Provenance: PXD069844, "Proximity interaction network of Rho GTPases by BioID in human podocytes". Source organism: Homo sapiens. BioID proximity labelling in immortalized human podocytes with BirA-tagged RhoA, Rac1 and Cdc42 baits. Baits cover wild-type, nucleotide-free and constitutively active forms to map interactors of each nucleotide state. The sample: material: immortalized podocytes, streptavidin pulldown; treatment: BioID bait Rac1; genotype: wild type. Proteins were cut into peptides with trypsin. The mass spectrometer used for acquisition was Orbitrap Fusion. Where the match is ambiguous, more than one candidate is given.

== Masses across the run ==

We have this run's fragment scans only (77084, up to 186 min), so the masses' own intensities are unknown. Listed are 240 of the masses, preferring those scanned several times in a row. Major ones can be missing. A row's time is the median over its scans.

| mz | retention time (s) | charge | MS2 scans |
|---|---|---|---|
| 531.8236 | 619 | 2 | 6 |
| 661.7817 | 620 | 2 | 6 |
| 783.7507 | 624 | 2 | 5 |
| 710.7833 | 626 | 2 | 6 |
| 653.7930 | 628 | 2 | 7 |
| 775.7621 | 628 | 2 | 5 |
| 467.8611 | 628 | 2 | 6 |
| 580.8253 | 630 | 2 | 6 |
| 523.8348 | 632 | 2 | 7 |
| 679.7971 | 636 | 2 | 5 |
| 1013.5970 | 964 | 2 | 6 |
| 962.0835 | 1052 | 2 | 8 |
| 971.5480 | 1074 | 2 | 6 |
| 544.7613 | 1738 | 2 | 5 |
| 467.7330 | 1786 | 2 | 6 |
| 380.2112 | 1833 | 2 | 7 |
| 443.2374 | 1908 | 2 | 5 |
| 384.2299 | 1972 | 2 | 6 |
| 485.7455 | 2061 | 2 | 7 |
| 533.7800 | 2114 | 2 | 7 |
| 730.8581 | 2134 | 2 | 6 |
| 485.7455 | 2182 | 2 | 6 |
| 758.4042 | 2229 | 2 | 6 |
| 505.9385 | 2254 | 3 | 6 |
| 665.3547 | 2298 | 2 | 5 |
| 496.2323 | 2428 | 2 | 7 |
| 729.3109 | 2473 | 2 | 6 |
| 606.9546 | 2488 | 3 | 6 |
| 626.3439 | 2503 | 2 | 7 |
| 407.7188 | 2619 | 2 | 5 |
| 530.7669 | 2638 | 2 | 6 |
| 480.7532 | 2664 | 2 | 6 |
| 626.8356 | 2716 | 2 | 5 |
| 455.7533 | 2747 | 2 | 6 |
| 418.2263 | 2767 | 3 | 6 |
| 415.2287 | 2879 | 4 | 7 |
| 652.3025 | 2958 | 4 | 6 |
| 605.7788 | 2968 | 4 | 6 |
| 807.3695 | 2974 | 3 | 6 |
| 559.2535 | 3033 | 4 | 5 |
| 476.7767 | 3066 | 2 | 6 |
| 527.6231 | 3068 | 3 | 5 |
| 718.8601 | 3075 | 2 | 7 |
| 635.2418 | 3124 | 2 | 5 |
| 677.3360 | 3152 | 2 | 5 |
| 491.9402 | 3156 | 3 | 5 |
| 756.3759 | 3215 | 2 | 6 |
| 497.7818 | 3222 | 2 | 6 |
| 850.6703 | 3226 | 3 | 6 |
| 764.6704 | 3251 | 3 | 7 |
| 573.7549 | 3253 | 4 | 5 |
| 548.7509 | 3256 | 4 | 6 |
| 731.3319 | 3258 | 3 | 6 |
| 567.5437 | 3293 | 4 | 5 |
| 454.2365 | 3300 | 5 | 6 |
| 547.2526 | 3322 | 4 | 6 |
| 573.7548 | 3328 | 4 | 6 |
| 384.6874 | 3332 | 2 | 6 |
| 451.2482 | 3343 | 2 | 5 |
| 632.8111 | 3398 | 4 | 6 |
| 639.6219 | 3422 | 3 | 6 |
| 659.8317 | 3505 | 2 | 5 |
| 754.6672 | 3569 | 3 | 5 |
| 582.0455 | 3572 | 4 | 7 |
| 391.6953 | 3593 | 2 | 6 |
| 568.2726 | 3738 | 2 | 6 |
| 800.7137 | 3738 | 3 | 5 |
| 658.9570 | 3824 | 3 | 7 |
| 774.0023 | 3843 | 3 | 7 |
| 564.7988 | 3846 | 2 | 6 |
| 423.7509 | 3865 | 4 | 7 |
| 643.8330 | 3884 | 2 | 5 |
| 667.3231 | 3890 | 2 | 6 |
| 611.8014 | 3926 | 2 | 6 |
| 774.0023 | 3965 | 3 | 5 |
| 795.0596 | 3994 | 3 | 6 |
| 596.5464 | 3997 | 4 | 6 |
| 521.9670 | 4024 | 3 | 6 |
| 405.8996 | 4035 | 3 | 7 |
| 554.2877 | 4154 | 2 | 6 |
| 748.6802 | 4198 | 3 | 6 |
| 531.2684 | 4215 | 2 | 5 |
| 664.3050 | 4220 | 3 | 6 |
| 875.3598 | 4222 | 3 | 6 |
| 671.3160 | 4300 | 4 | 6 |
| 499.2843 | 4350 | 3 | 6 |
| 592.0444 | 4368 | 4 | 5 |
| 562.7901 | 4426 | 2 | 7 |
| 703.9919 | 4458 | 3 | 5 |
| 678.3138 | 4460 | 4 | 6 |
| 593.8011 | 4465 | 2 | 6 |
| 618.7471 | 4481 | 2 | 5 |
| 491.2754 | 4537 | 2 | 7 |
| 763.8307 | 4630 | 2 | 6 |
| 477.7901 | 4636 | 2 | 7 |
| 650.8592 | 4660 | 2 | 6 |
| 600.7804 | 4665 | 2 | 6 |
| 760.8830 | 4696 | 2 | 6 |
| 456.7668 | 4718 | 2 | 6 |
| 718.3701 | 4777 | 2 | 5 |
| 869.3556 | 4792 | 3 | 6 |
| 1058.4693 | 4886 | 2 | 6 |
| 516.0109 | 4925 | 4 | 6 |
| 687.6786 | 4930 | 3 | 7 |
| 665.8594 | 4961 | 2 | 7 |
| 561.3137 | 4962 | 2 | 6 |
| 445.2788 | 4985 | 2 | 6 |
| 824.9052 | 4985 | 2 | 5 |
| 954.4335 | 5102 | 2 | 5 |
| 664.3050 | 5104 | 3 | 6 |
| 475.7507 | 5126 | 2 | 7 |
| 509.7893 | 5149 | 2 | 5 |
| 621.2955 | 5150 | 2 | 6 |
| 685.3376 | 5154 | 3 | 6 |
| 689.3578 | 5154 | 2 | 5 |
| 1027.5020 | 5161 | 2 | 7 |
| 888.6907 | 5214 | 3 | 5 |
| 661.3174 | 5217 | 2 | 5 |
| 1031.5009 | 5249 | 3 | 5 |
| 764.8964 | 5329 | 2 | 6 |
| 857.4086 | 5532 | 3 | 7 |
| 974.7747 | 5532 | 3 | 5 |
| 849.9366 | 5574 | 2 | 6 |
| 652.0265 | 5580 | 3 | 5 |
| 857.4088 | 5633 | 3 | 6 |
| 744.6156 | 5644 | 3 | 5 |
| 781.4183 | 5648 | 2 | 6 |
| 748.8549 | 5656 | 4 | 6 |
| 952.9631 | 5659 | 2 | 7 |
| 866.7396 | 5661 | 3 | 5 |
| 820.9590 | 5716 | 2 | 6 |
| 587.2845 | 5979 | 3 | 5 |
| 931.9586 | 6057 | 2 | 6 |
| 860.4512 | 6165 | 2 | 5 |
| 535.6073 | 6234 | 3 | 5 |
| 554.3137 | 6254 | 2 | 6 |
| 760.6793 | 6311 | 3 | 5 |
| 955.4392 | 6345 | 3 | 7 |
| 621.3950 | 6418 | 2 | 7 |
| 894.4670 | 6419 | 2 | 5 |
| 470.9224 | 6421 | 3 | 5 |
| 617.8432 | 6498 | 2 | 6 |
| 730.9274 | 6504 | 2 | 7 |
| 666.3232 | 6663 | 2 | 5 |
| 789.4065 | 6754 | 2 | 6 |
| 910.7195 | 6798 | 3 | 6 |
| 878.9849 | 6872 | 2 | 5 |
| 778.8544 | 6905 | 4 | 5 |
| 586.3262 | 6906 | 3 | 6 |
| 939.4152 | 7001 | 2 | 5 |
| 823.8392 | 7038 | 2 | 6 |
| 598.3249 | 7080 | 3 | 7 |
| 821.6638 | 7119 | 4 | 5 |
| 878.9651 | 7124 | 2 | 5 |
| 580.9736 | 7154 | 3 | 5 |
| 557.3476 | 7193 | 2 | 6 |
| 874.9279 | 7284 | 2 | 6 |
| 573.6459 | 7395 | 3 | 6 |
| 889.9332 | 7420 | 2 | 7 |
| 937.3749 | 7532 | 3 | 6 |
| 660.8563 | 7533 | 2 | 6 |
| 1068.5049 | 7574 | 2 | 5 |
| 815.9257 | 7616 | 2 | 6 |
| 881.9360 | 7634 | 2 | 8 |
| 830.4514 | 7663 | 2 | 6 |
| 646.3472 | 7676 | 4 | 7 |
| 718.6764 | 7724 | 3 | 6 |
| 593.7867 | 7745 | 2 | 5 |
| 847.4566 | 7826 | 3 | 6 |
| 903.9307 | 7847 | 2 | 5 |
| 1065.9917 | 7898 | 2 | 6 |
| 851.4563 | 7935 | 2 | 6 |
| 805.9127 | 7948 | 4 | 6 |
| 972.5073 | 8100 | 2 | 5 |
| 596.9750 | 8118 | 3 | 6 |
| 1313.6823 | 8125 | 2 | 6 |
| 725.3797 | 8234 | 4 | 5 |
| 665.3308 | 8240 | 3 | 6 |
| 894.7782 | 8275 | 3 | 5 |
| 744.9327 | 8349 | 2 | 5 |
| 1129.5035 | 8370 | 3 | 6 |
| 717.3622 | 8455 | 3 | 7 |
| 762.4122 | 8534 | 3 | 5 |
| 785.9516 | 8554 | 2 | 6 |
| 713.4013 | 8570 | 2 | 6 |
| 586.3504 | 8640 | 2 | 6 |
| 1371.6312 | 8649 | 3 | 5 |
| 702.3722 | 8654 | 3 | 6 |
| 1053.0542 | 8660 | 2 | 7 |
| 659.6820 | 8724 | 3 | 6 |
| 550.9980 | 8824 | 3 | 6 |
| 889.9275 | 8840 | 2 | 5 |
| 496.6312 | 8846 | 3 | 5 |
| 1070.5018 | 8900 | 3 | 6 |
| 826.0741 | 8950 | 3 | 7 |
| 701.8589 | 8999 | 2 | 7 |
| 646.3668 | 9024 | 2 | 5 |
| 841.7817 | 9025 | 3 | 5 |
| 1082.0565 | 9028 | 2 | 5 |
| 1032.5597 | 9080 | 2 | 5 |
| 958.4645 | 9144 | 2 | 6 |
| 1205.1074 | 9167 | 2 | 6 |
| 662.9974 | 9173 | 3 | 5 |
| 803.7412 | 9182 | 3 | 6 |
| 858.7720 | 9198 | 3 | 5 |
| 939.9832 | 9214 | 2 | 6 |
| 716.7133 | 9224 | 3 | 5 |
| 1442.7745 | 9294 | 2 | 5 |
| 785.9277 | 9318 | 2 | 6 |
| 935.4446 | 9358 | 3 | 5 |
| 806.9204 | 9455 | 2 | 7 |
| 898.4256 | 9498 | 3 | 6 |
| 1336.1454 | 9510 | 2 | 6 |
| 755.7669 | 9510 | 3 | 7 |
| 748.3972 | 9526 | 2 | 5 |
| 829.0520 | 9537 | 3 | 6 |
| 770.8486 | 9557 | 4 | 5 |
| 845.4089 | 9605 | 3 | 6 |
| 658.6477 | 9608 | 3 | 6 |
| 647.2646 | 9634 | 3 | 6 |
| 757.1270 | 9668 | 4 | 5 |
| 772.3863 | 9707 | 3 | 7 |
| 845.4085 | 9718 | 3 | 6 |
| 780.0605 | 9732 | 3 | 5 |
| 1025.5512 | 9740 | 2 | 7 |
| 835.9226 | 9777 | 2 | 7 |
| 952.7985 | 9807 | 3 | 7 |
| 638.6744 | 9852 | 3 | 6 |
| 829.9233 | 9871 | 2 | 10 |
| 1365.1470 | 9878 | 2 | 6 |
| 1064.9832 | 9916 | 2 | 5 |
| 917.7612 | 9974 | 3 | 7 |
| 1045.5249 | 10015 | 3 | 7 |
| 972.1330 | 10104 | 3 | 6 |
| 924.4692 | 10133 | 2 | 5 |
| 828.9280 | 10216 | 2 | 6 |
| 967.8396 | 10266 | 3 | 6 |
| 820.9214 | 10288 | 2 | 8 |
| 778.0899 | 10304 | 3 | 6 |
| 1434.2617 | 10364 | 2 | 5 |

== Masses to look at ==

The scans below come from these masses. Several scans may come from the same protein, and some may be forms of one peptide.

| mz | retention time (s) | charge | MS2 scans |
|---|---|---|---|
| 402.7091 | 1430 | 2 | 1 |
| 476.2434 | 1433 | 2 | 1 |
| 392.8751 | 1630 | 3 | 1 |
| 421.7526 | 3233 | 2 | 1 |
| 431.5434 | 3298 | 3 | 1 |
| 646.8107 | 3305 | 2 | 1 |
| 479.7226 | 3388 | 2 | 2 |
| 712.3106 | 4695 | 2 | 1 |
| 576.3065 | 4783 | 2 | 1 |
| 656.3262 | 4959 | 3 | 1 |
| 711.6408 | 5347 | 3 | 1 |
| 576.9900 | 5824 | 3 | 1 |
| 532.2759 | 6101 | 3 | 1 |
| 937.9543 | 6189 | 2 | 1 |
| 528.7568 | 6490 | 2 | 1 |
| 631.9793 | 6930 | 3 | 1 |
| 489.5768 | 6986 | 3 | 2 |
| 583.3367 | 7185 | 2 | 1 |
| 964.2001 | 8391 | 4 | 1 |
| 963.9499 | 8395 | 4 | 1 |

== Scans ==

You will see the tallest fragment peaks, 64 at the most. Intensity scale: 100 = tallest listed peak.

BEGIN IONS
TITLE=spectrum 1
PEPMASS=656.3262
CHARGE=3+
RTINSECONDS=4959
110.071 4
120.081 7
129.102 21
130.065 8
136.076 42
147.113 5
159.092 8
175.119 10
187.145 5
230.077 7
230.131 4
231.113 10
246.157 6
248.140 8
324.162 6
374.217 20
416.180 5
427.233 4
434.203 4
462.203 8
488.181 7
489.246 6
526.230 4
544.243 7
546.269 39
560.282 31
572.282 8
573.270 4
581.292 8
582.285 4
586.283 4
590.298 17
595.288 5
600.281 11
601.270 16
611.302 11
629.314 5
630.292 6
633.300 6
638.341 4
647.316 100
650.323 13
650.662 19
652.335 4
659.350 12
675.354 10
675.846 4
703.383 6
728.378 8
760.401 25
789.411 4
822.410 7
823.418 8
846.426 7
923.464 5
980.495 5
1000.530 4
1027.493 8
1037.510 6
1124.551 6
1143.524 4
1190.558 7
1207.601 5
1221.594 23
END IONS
Best hit: QFDNLKPSGGYITGDQAR (confidence 0.99)
Matched peaks: y(1) = 175.12, y(2) = 246.16, y(3) = 374.22, y(4) = 489.25, y(5) = 546.27, y(6) = 647.32, y(6)^2+ = 324.16, y(7) = 760.40, y(8) = 923.46, y(9) = 980.50, y(10) = 1037.51, y(11) = 1124.55, y(12) = 1221.59, y(12)^2+ = 611.30, y(13)^2+ = 675.35, y(16)^2+ = 846.43, b(11) = 1207.60, y(6)-H2O = 629.31, y(6)-NH3 = 630.29, b(4)-NH3 = 488.18, b(5)-H2O = 600.28, b(5)-NH3 = 601.27, b(6)-H2O = 728.38, b(10)-NH3 = 1027.49, b(11)-NH3 = 1190.56, b(11)-H2O^2+ = 595.29, b(12)-NH3^2+ = 652.34, a(2) = 248.14, precursor-H2O^3+ = 650.32, precursor-NH3^3+ = 650.66, int. DN = 230.08, int. PSGGY = 462.20, imm. F = 120.08, imm. Y = 136.08

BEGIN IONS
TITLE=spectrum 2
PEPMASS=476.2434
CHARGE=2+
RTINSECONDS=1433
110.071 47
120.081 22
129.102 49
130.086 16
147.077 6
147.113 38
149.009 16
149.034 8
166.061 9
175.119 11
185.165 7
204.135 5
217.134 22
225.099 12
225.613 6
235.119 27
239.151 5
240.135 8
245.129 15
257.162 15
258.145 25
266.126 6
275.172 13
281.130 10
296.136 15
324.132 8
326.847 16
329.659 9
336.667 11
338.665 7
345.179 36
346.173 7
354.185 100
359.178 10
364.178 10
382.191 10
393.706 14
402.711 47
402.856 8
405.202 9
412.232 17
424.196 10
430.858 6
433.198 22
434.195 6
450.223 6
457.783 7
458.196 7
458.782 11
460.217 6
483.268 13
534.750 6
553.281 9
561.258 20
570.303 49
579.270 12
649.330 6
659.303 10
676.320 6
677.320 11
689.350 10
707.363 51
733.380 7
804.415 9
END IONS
Best hit: FPHSAHQK (confidence 0.99)
Matched peaks: y(1) = 147.11, y(2) = 275.17, y(3) = 412.23, y(4) = 483.27, y(5) = 570.30, y(6) = 707.36, y(6)^2+ = 354.19, y(7) = 804.42, y(7)^2+ = 402.71, b(2) = 245.13, b(3) = 382.19, b(6) = 677.32, y(1)-H2O = 129.10, y(1)-NH3 = 130.09, y(2)-H2O = 257.16, y(2)-NH3 = 258.15, y(5)-NH3 = 553.28, y(6)-H2O = 689.35, y(6)-H2O^2+ = 345.18, y(7)-H2O^2+ = 393.71, b(3)-H2O = 364.18, b(6)-H2O = 659.30, a(2) = 217.13, int. HS = 225.10, int. PH = 235.12, int. HQ = 266.13, int. HSA = 296.14, int. SAHQ = 424.20, int. HSAH = 433.20, imm. H = 110.07, imm. F = 120.08

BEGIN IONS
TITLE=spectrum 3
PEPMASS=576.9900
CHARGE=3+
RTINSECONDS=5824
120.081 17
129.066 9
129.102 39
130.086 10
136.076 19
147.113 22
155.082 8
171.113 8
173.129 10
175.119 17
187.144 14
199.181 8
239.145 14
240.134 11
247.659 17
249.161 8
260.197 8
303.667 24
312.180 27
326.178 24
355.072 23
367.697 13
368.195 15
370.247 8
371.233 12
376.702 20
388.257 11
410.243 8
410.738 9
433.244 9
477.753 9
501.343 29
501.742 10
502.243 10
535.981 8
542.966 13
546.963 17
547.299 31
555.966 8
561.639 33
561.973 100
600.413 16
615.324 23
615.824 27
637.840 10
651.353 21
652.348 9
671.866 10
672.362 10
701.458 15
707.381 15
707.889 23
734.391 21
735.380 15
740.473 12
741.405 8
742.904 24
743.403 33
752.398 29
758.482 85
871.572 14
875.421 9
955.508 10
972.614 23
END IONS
Best hit: [+42.0106]-KNPM[+15.9949]VETLGTVLQLK (confidence 0.45); else K[+42.0106]NPM[+15.9949]VETLGTVLQLK (confidence 0.45)
The fragments leave the site open.
Matched peaks (top candidate): y(1) = 147.11, y(2) = 260.20, y(3) = 388.26, y(4) = 501.34, y(5) = 600.41, y(6) = 701.46, y(7) = 758.48, y(8) = 871.57, y(9) = 972.61, b(1) = 171.11, b(13)^2+ = 735.38, y(1)-H2O = 129.10, y(1)-NH3 = 130.09, y(3)-H2O = 370.25, y(3)-NH3 = 371.23, y(7)-H2O = 740.47

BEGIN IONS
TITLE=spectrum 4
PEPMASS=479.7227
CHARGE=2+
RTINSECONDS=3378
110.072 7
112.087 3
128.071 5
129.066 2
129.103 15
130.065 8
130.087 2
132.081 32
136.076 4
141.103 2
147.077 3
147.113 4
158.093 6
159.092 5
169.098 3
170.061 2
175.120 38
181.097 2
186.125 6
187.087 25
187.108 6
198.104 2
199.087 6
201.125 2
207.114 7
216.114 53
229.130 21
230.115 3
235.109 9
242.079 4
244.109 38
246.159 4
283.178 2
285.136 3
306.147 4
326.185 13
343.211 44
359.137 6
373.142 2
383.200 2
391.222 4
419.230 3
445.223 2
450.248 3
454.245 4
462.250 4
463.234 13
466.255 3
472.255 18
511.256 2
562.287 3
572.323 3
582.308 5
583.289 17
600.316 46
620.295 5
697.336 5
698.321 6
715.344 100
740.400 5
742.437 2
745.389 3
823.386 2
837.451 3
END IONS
Best hit: GWDQEPAR (confidence 0.99)
Matched peaks: y(1) = 175.12, y(2) = 246.16, y(3) = 343.21, y(4) = 472.26, y(5) = 600.32, y(6) = 715.34, b(2) = 244.11, b(3) = 359.14, y(1)-NH3 = 158.09, y(2)-NH3 = 229.13, y(3)-NH3 = 326.19, y(4)-H2O = 454.25, y(5)-H2O = 582.31, y(5)-NH3 = 583.29, y(6)-H2O = 697.34, y(6)-NH3 = 698.32, a(2) = 216.11, int. PA-CO = 141.10, int. PA = 169.10, imm. R-NH3 = 112.09, imm. W = 159.09

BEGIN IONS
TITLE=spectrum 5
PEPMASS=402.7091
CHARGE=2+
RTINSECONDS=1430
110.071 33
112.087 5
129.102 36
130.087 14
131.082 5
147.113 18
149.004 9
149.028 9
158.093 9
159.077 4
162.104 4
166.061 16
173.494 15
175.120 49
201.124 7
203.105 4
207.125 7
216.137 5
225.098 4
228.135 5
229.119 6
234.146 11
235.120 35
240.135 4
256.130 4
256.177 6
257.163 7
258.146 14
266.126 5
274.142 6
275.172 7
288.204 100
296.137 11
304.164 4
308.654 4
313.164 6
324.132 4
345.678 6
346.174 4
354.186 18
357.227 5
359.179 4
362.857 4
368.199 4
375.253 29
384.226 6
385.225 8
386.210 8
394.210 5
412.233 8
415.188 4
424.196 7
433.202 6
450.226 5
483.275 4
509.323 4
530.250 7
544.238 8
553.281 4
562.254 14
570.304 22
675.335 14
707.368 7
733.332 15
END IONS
Compared with scan 2, this peptide measures about 147.07 Da lighter. Shared peaks include that scan's y(1), y(2), y(3), y(4), y(5), y(6) and y(6)^2+. Shifted by that mass: that scan's b(3) to 235.12 (b(2) here), b(6) to 530.25 (b(5) here).
Best hit: PHSAHQK (confidence 0.99)
Matched peaks: y(1) = 147.11, y(2) = 275.17, y(3) = 412.23, y(4) = 483.28, y(5) = 570.30, y(6) = 707.37, y(6)^2+ = 354.19, b(2) = 235.12, b(5) = 530.25, y(1)-H2O = 129.10, y(1)-NH3 = 130.09, y(2)-H2O = 257.16, y(2)-NH3 = 258.15, y(5)-NH3 = 553.28, y(6)-NH3^2+ = 345.68, a(2) = 207.13, int. HSA = 296.14, int. SAHQ = 424.20, imm. H = 110.07

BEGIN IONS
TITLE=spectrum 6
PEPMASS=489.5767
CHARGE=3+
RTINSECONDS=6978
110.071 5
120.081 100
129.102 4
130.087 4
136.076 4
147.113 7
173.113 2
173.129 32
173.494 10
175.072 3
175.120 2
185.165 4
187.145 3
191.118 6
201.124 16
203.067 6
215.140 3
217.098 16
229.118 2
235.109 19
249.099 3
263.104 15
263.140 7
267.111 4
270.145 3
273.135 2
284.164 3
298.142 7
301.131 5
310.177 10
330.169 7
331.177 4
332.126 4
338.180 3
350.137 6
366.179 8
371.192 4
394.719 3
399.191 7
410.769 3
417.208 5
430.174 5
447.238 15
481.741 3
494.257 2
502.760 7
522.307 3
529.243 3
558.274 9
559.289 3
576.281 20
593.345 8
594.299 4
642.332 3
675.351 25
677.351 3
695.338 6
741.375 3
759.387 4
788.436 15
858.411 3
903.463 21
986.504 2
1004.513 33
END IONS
Best hit: FDSLTDLVEHYK (confidence 0.99)
Matched peaks: y(1) = 147.11, y(2) = 310.18, y(3) = 447.24, y(4) = 576.28, y(5) = 675.35, y(5)^2+ = 338.18, y(6) = 788.44, y(6)^2+ = 394.72, y(7) = 903.46, y(8) = 1004.51, y(8)^2+ = 502.76, b(2) = 263.10, b(3) = 350.14, y(1)-H2O = 129.10, y(1)-NH3 = 130.09, y(4)-H2O = 558.27, y(8)-H2O = 986.50, y(10)-NH3^2+ = 594.30, b(3)-H2O = 332.13, a(2) = 235.11, int. SL-CO = 173.13, int. DS-CO = 175.07, int. LT-CO = 187.15, int. SL = 201.12, int. DS = 203.07, int. LT = 215.14, int. DL = 229.12, int. EH-H2O = 249.10, int. EH = 267.11, int. HY-CO = 273.14, int. HY = 301.13, int. LTD = 330.17, int. VEH = 366.18, int. EHY = 430.17, int. VEHY = 529.24, imm. H = 110.07, imm. F = 120.08, imm. Y = 136.08

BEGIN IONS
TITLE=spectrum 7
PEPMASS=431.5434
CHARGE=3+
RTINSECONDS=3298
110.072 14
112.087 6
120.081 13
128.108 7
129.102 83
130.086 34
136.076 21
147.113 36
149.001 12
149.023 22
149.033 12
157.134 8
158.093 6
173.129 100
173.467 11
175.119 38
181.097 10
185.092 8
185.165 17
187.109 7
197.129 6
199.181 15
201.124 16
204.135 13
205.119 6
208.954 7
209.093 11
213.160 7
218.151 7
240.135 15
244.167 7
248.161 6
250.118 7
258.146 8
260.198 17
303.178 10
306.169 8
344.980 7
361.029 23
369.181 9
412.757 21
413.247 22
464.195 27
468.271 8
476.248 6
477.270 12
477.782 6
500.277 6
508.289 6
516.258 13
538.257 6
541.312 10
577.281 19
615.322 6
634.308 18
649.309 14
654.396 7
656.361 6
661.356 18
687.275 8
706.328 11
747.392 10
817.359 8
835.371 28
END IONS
Best hit: SLEKEELC[+58.0055]QR (confidence 0.99)
Matched peaks: y(1) = 175.12, y(2) = 303.18, y(3) = 464.20, y(4) = 577.28, y(5) = 706.33, y(6) = 835.37, b(2) = 201.12, y(1)-NH3 = 158.09, y(6)-H2O = 817.36, a(2) = 173.13, int. LEKE = 500.28, imm. R-NH3 = 112.09

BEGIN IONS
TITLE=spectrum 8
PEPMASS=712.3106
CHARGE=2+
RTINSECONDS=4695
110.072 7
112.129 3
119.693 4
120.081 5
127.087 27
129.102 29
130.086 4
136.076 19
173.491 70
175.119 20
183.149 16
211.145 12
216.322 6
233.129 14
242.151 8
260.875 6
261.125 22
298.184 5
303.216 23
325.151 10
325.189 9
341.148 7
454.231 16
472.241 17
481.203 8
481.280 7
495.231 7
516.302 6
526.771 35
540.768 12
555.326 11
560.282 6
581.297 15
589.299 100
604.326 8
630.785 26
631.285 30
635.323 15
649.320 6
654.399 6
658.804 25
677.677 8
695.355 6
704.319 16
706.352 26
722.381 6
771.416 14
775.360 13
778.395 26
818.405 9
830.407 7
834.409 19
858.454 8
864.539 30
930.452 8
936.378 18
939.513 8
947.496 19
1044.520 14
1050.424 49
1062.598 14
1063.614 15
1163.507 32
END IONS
Best hit: YPLNC[+58.0055]ADPTSER (confidence 0.99)
Matched peaks: y(1) = 175.12, y(5) = 589.30, y(6) = 704.32, y(7) = 775.36, y(8) = 936.38, y(9) = 1050.42, y(10) = 1163.51, y(11)^2+ = 630.79, b(2) = 261.13, a(2) = 233.13, int. PLN = 325.19, imm. Y = 136.08, y(11)^2+ 13C = 631.29

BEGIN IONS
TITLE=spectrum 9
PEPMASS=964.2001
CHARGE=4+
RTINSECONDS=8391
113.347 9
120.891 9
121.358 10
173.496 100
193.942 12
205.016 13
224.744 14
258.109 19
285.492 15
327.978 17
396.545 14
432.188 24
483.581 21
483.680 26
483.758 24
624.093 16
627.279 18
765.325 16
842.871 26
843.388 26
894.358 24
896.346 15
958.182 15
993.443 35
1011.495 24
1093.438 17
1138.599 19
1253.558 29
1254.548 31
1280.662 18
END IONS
Best hit: IADAFSPASVDNQLNAQLAAGNPGYNPYVEC[+58.0055]QDSVR selected as M+1 (confidence 0.60)
Matched peaks: y(6) = 765.33, y(7) = 894.36, y(8) = 993.44, y(10) = 1253.56, y(10)^2+ = 627.28, y(14)^2+ = 842.87, int. ADA = 258.11, int. NPGY = 432.19

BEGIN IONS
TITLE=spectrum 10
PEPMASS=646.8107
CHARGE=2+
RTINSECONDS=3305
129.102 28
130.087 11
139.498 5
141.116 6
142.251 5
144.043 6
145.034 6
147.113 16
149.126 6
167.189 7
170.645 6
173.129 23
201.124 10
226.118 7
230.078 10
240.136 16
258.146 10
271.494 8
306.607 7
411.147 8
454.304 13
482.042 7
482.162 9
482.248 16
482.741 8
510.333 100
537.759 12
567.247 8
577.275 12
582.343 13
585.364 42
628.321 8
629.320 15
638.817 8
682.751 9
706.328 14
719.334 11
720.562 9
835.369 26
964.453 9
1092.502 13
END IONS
Same neutral mass as scan 7, at another charge and at about the same time. The peaks in common include that scan's b(2), y(4), y(5) and y(6).
Best hit: SLEKEELC[+58.0055]QR (confidence 0.90)
Matched peaks: y(4) = 577.28, y(5) = 706.33, y(6) = 835.37, y(8) = 1092.50, b(2) = 201.12, y(8)-H2O^2+ = 537.76, a(2) = 173.13

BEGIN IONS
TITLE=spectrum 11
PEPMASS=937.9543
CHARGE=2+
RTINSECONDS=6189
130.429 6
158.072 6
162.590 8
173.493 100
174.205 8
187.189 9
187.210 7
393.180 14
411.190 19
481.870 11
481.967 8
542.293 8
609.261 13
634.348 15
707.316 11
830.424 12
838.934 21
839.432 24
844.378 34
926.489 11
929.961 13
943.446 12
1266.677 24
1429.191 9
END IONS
Best hit: [-17.0265]-QSPPESPILVHC[+58.0055]SAGVGR (confidence 0.90)
Matched peaks: y(7) = 707.32, y(8) = 844.38, y(9) = 943.45, y(12) = 1266.68, y(16)^2+ = 838.93, b(4) = 393.18, b(6) = 609.26, y(16)-NH3^2+ = 830.42, int. SPPE = 411.19, y(16)^2+ 13C = 839.43

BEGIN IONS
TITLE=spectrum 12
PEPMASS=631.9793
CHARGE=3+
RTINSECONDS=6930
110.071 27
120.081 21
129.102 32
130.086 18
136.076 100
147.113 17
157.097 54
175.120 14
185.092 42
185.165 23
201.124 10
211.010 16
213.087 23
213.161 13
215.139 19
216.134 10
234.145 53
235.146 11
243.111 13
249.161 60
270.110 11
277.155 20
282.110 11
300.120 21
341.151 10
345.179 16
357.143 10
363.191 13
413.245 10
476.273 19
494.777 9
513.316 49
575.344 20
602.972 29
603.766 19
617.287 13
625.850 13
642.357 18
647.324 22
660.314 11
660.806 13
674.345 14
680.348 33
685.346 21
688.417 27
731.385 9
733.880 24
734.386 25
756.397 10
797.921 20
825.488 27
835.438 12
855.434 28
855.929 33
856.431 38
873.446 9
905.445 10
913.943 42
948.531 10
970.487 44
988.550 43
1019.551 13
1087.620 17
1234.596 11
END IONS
Best hit: SPDGASEYVYHLVIESK (confidence 0.99)
Matched peaks: y(1) = 147.11, y(2) = 234.15, y(3) = 363.19, y(4) = 476.27, y(5) = 575.34, y(6) = 688.42, y(7) = 825.49, y(7)^2+ = 413.25, y(8) = 988.55, y(8)^2+ = 494.78, y(9) = 1087.62, y(10)^2+ = 625.85, y(12)^2+ = 733.88, y(14)^2+ = 797.92, y(15)^2+ = 855.43, y(16)^3+ = 602.97, b(2) = 185.09, b(3) = 300.12, b(4) = 357.14, b(11)^2+ = 603.77, y(1)-H2O = 129.10, y(1)-NH3 = 130.09, y(2)-H2O = 216.13, y(3)-H2O = 345.18, b(3)-H2O = 282.11, a(2) = 157.10, int. LV-CO = 185.17, int. PD = 213.09, int. LV = 213.16, int. PDG = 270.11, imm. H = 110.07, imm. Y = 136.08, y(12)^2+ 13C = 734.39, y(15)^2+ 13C = 855.93, y(15)^2+ 13C2 = 856.43

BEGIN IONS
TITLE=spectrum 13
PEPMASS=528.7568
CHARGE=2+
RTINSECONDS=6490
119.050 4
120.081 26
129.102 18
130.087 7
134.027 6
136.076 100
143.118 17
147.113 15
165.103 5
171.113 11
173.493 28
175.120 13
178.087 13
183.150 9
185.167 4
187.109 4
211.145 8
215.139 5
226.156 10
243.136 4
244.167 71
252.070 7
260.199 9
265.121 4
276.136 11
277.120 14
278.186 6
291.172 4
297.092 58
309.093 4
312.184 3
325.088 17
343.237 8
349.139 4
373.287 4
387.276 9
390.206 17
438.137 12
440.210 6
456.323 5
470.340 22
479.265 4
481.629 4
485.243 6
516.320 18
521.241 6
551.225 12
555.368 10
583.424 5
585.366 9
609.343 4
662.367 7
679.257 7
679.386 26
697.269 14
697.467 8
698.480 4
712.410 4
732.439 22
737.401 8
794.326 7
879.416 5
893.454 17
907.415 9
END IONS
Best hit: YC[+58.0055]FEIVPK (confidence 0.99)
Matched peaks: y(1) = 147.11, y(2) = 244.17, y(3) = 343.24, y(4) = 456.32, y(5) = 585.37, y(6) = 732.44, y(7) = 893.45, b(2) = 325.09, y(1)-H2O = 129.10, y(1)-NH3 = 130.09, y(2)-H2O = 226.16, a(2) = 297.09, int. EI-CO = 215.14, int. EI = 243.14, int. FE = 277.12, int. C[+58.0055]F = 309.09, int. FEI = 390.21, int. C[+58.0055]FE = 438.14, int. C[+58.0055]FEI = 551.23, imm. F = 120.08, imm. Y = 136.08

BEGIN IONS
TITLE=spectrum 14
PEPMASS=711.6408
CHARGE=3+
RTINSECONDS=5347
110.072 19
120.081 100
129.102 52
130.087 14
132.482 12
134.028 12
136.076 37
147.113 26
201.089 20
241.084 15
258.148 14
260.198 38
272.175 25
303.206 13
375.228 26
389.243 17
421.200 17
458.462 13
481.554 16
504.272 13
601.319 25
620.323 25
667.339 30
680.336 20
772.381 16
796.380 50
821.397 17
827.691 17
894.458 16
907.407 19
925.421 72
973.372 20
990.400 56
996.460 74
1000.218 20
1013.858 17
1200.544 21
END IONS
Best hit: KQQADSNC[+58.0055]GFAEEYEDLK (confidence 0.99)
Matched peaks: y(1) = 147.11, y(2) = 260.20, y(3) = 375.23, y(4) = 504.27, y(5) = 667.34, y(6) = 796.38, y(7) = 925.42, y(8) = 996.46, y(10) = 1200.54, b(9) = 990.40, y(1)-H2O = 129.10, y(1)-NH3 = 130.09, y(7)-H2O = 907.41, b(2)-H2O^2+ = 120.08, b(9)-NH3 = 973.37, int. AE = 201.09, imm. Y = 136.08

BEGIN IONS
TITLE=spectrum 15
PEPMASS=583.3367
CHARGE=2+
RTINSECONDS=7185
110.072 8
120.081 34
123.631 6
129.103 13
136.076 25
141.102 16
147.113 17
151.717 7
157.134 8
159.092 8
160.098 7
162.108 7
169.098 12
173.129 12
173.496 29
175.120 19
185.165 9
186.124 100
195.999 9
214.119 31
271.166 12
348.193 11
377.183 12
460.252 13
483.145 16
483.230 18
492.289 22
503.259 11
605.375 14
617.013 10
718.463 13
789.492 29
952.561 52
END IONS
Best hit: NVYAIIMLTK (confidence 0.99)
Matched peaks: y(1) = 147.11, y(4) = 492.29, y(5) = 605.38, y(6) = 718.46, y(7) = 789.49, y(8) = 952.56, b(2) = 214.12, b(3) = 377.18, y(1)-H2O = 129.10, a(2) = 186.12, int. YAI = 348.19, imm. Y = 136.08

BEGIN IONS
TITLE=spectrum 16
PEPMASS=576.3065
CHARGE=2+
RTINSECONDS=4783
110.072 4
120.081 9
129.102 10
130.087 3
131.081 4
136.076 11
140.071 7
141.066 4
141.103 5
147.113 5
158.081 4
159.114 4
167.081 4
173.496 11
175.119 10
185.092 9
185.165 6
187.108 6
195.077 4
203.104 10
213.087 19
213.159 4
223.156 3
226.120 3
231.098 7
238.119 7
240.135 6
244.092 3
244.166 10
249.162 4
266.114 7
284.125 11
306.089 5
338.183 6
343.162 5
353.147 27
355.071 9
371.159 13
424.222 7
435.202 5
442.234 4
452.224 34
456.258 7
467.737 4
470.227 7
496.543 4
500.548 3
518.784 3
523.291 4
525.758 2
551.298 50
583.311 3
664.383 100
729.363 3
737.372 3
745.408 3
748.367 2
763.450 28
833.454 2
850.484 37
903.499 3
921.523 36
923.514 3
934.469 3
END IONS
Best hit: ETASVLVNYR (confidence 0.99)
Matched peaks: y(1) = 175.12, y(2) = 338.18, y(3) = 452.22, y(4) = 551.30, y(5) = 664.38, y(6) = 763.45, y(7) = 850.48, y(8) = 921.52, b(2) = 231.10, y(3)-NH3 = 435.20, y(7)-NH3 = 833.45, y(8)-H2O = 903.50, b(2)-H2O = 213.09, b(3)-H2O = 284.13, b(4)-H2O = 371.16, b(5)-H2O = 470.23, b(6)-H2O = 583.31, a(2) = 203.10, int. SV-CO = 159.11, int. VL-CO = 185.17, int. SV = 187.11, int. VL = 213.16, imm. Y = 136.08

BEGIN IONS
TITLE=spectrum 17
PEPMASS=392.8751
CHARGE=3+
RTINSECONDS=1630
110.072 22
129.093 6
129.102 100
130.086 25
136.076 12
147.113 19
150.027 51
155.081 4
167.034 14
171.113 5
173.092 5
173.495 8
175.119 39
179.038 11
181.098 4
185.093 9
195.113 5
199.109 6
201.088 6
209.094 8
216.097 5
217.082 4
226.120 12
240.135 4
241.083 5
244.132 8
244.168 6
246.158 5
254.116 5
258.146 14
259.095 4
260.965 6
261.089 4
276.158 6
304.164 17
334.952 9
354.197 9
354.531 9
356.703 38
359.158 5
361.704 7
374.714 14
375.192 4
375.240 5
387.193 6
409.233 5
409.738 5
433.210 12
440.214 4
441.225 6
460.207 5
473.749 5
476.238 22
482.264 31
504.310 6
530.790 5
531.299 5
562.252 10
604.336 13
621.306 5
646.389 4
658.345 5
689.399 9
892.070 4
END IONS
Best hit: DKDTLKAEEK (confidence 0.99)
Matched peaks: y(1) = 147.11, y(2) = 276.16, y(4) = 476.24, y(5) = 604.34, y(7)^2+ = 409.74, y(9)^2+ = 531.30, b(2) = 244.13, b(3) = 359.16, b(4) = 460.21, y(1)-H2O = 129.10, y(1)-NH3 = 130.09, y(2)-H2O = 258.15, y(3)-H2O = 387.19, b(2)-H2O = 226.12

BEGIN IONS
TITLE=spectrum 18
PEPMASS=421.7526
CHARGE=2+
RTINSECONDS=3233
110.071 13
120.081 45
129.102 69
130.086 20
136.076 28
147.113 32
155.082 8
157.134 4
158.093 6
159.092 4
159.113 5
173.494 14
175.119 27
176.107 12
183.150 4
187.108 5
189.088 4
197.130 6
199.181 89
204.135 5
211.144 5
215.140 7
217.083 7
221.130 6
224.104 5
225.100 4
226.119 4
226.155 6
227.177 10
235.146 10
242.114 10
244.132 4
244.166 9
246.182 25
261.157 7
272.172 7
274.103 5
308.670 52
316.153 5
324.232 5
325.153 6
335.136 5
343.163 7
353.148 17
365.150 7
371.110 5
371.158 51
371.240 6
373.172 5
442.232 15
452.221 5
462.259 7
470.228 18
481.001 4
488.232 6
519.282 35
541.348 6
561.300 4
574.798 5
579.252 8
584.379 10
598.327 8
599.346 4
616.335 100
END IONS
Best hit: IIPGSEVK (confidence 0.90)
Matched peaks: y(1) = 147.11, y(2) = 246.18, y(4) = 462.26, y(5) = 519.28, y(6) = 616.34, y(6)^2+ = 308.67, b(2) = 227.18, b(3) = 324.23, y(1)-H2O = 129.10, y(1)-NH3 = 130.09, y(6)-H2O = 598.33, a(2) = 199.18, int. PG = 155.08, int. IP-CO = 183.15, int. SE-CO = 189.09, int. IP = 211.14, int. SE = 217.08, int. PGS-H2O = 224.10, int. PGS = 242.11, int. GSE = 274.10, int. SEV = 316.15, int. PGSE = 371.16, int. GSEV = 373.17, int. PGSEV = 470.23

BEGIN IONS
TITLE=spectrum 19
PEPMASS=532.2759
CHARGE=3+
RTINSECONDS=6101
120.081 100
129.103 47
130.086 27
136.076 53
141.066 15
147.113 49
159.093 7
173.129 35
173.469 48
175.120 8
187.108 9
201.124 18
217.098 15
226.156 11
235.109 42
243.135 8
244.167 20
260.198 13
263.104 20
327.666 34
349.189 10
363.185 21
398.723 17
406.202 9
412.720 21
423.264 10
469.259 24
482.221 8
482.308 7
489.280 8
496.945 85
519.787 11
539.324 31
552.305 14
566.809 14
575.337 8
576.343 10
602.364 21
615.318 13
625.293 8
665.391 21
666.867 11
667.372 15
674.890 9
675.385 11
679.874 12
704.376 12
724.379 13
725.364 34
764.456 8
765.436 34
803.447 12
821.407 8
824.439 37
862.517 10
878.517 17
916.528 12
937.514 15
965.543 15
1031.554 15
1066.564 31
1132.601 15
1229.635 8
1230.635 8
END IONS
Relative to scan 6, the neutral mass is about 128.10 Da heavier. Shared peaks include scan 6's b(2) and y(1). Shifted by that mass: scan 6's y(3) to 575.34 (y(4) here), y(4) to 704.38 (y(5) here), y(5) to 803.45 (y(6) here), y(6) to 916.53 (y(7) here), y(7) to 1031.55 (y(8) here).
Best hit: FDSLTDLVEHYKK (confidence 0.99)
Matched peaks: y(1) = 147.11, y(4) = 575.34, y(5) = 704.38, y(6) = 803.45, y(7) = 916.53, y(8) = 1031.55, y(9) = 1132.60, y(9)^2+ = 566.81, y(11)^2+ = 666.87, y(12)^2+ = 724.38, b(2) = 263.10, y(1)-H2O = 129.10, y(1)-NH3 = 130.09, a(2) = 235.11, imm. F = 120.08, imm. Y = 136.08, y(11)^2+ 13C = 667.37

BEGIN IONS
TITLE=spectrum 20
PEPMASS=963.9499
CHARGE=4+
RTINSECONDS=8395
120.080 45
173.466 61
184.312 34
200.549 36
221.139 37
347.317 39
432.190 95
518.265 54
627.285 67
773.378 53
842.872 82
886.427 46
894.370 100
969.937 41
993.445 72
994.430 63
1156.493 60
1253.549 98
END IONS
Best hit: IADAFSPASVDNQLNAQLAAGNPGYNPYVEC[+58.0055]QDSVR (confidence 0.60)
Matched peaks: y(7) = 894.37, y(8) = 993.45, y(9) = 1156.49, y(10) = 1253.55, y(10)^2+ = 627.29, y(14)^2+ = 842.87, b(5) = 518.27, b(8) = 773.38, int. NPGY = 432.19, imm. F = 120.08

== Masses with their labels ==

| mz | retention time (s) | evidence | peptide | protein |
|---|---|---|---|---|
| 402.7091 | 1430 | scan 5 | PHSAHQK | RPL14 |
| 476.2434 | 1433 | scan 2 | FPHSAHQK | RPL14 |
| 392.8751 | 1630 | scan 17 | DKDTLKAEEK | ITSN2 |
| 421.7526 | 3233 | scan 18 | IIPGSEVK | ITSN2 |
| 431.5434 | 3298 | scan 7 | SLEKEELC[+58.0055]QR | ITSN2 |
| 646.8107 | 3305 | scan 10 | SLEKEELC[+58.0055]QR | ITSN2 |
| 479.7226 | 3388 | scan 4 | GWDQEPAR | LSR |
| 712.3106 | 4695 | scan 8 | YPLNC[+58.0055]ADPTSER | PTPN11 |
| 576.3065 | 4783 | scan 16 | ETASVLVNYR | ITSN2 |
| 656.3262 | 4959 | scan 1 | QFDNLKPSGGYITGDQAR | ITSN2 |
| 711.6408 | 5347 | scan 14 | KQQADSNC[+58.0055]GFAEEYEDLK | PTPRJ |
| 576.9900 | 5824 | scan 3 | [+42.0106]-KNPM[+15.9949]VETLGTVLQLK (site uncertain) | PTPN11 |
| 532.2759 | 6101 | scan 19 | FDSLTDLVEHYKK | PTPN11 |
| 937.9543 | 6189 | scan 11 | [-17.0265]-QSPPESPILVHC[+58.0055]SAGVGR | PTPRJ |
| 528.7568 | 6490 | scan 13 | YC[+58.0055]FEIVPK | PTPRJ |
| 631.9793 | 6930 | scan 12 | SPDGASEYVYHLVIESK | PTPRJ |
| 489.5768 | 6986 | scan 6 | FDSLTDLVEHYK | PTPN11 |
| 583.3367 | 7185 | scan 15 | NVYAIIMLTK | PTPRJ |
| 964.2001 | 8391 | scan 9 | IADAFSPASVDNQLNAQLAAGNPGYNPYVEC[+58.0055]QDSVR selected as M+1 (uncertain) | LSR, if the peptide is right |
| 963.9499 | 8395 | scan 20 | IADAFSPASVDNQLNAQLAAGNPGYNPYVEC[+58.0055]QDSVR (uncertain) | LSR, if the peptide is right |

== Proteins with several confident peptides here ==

- Scans 1, 7, 10, 16, 17 and 18: 5 peptides of Intersectin-2 (ITSN2, Q9NZM3). These scans cover residues 29-46, 585-594, 742-751, 754-763 and 953-960 of its 1697 residues.
- Scans 2 and 5: 2 peptides of Large ribosomal subunit protein eL14 (RPL14, P50914). These scans cover residues 64-71 of its 215 residues.
- Scans 3, 6, 8 and 19: 4 peptides of Tyrosine-protein phosphatase non-receptor type 11 (PTPN11, Q06124). These scans cover residues 100-111 and 187-213 of its 593 residues.
- Scans 11, 12, 13, 14 and 15: 5 peptides of Receptor-type tyrosine-protein phosphatase eta (PTPRJ, Q12913). These scans cover residues 515-522, 562-578, 1032-1049, 1131-1140 and 1228-1245 of its 1337 residues.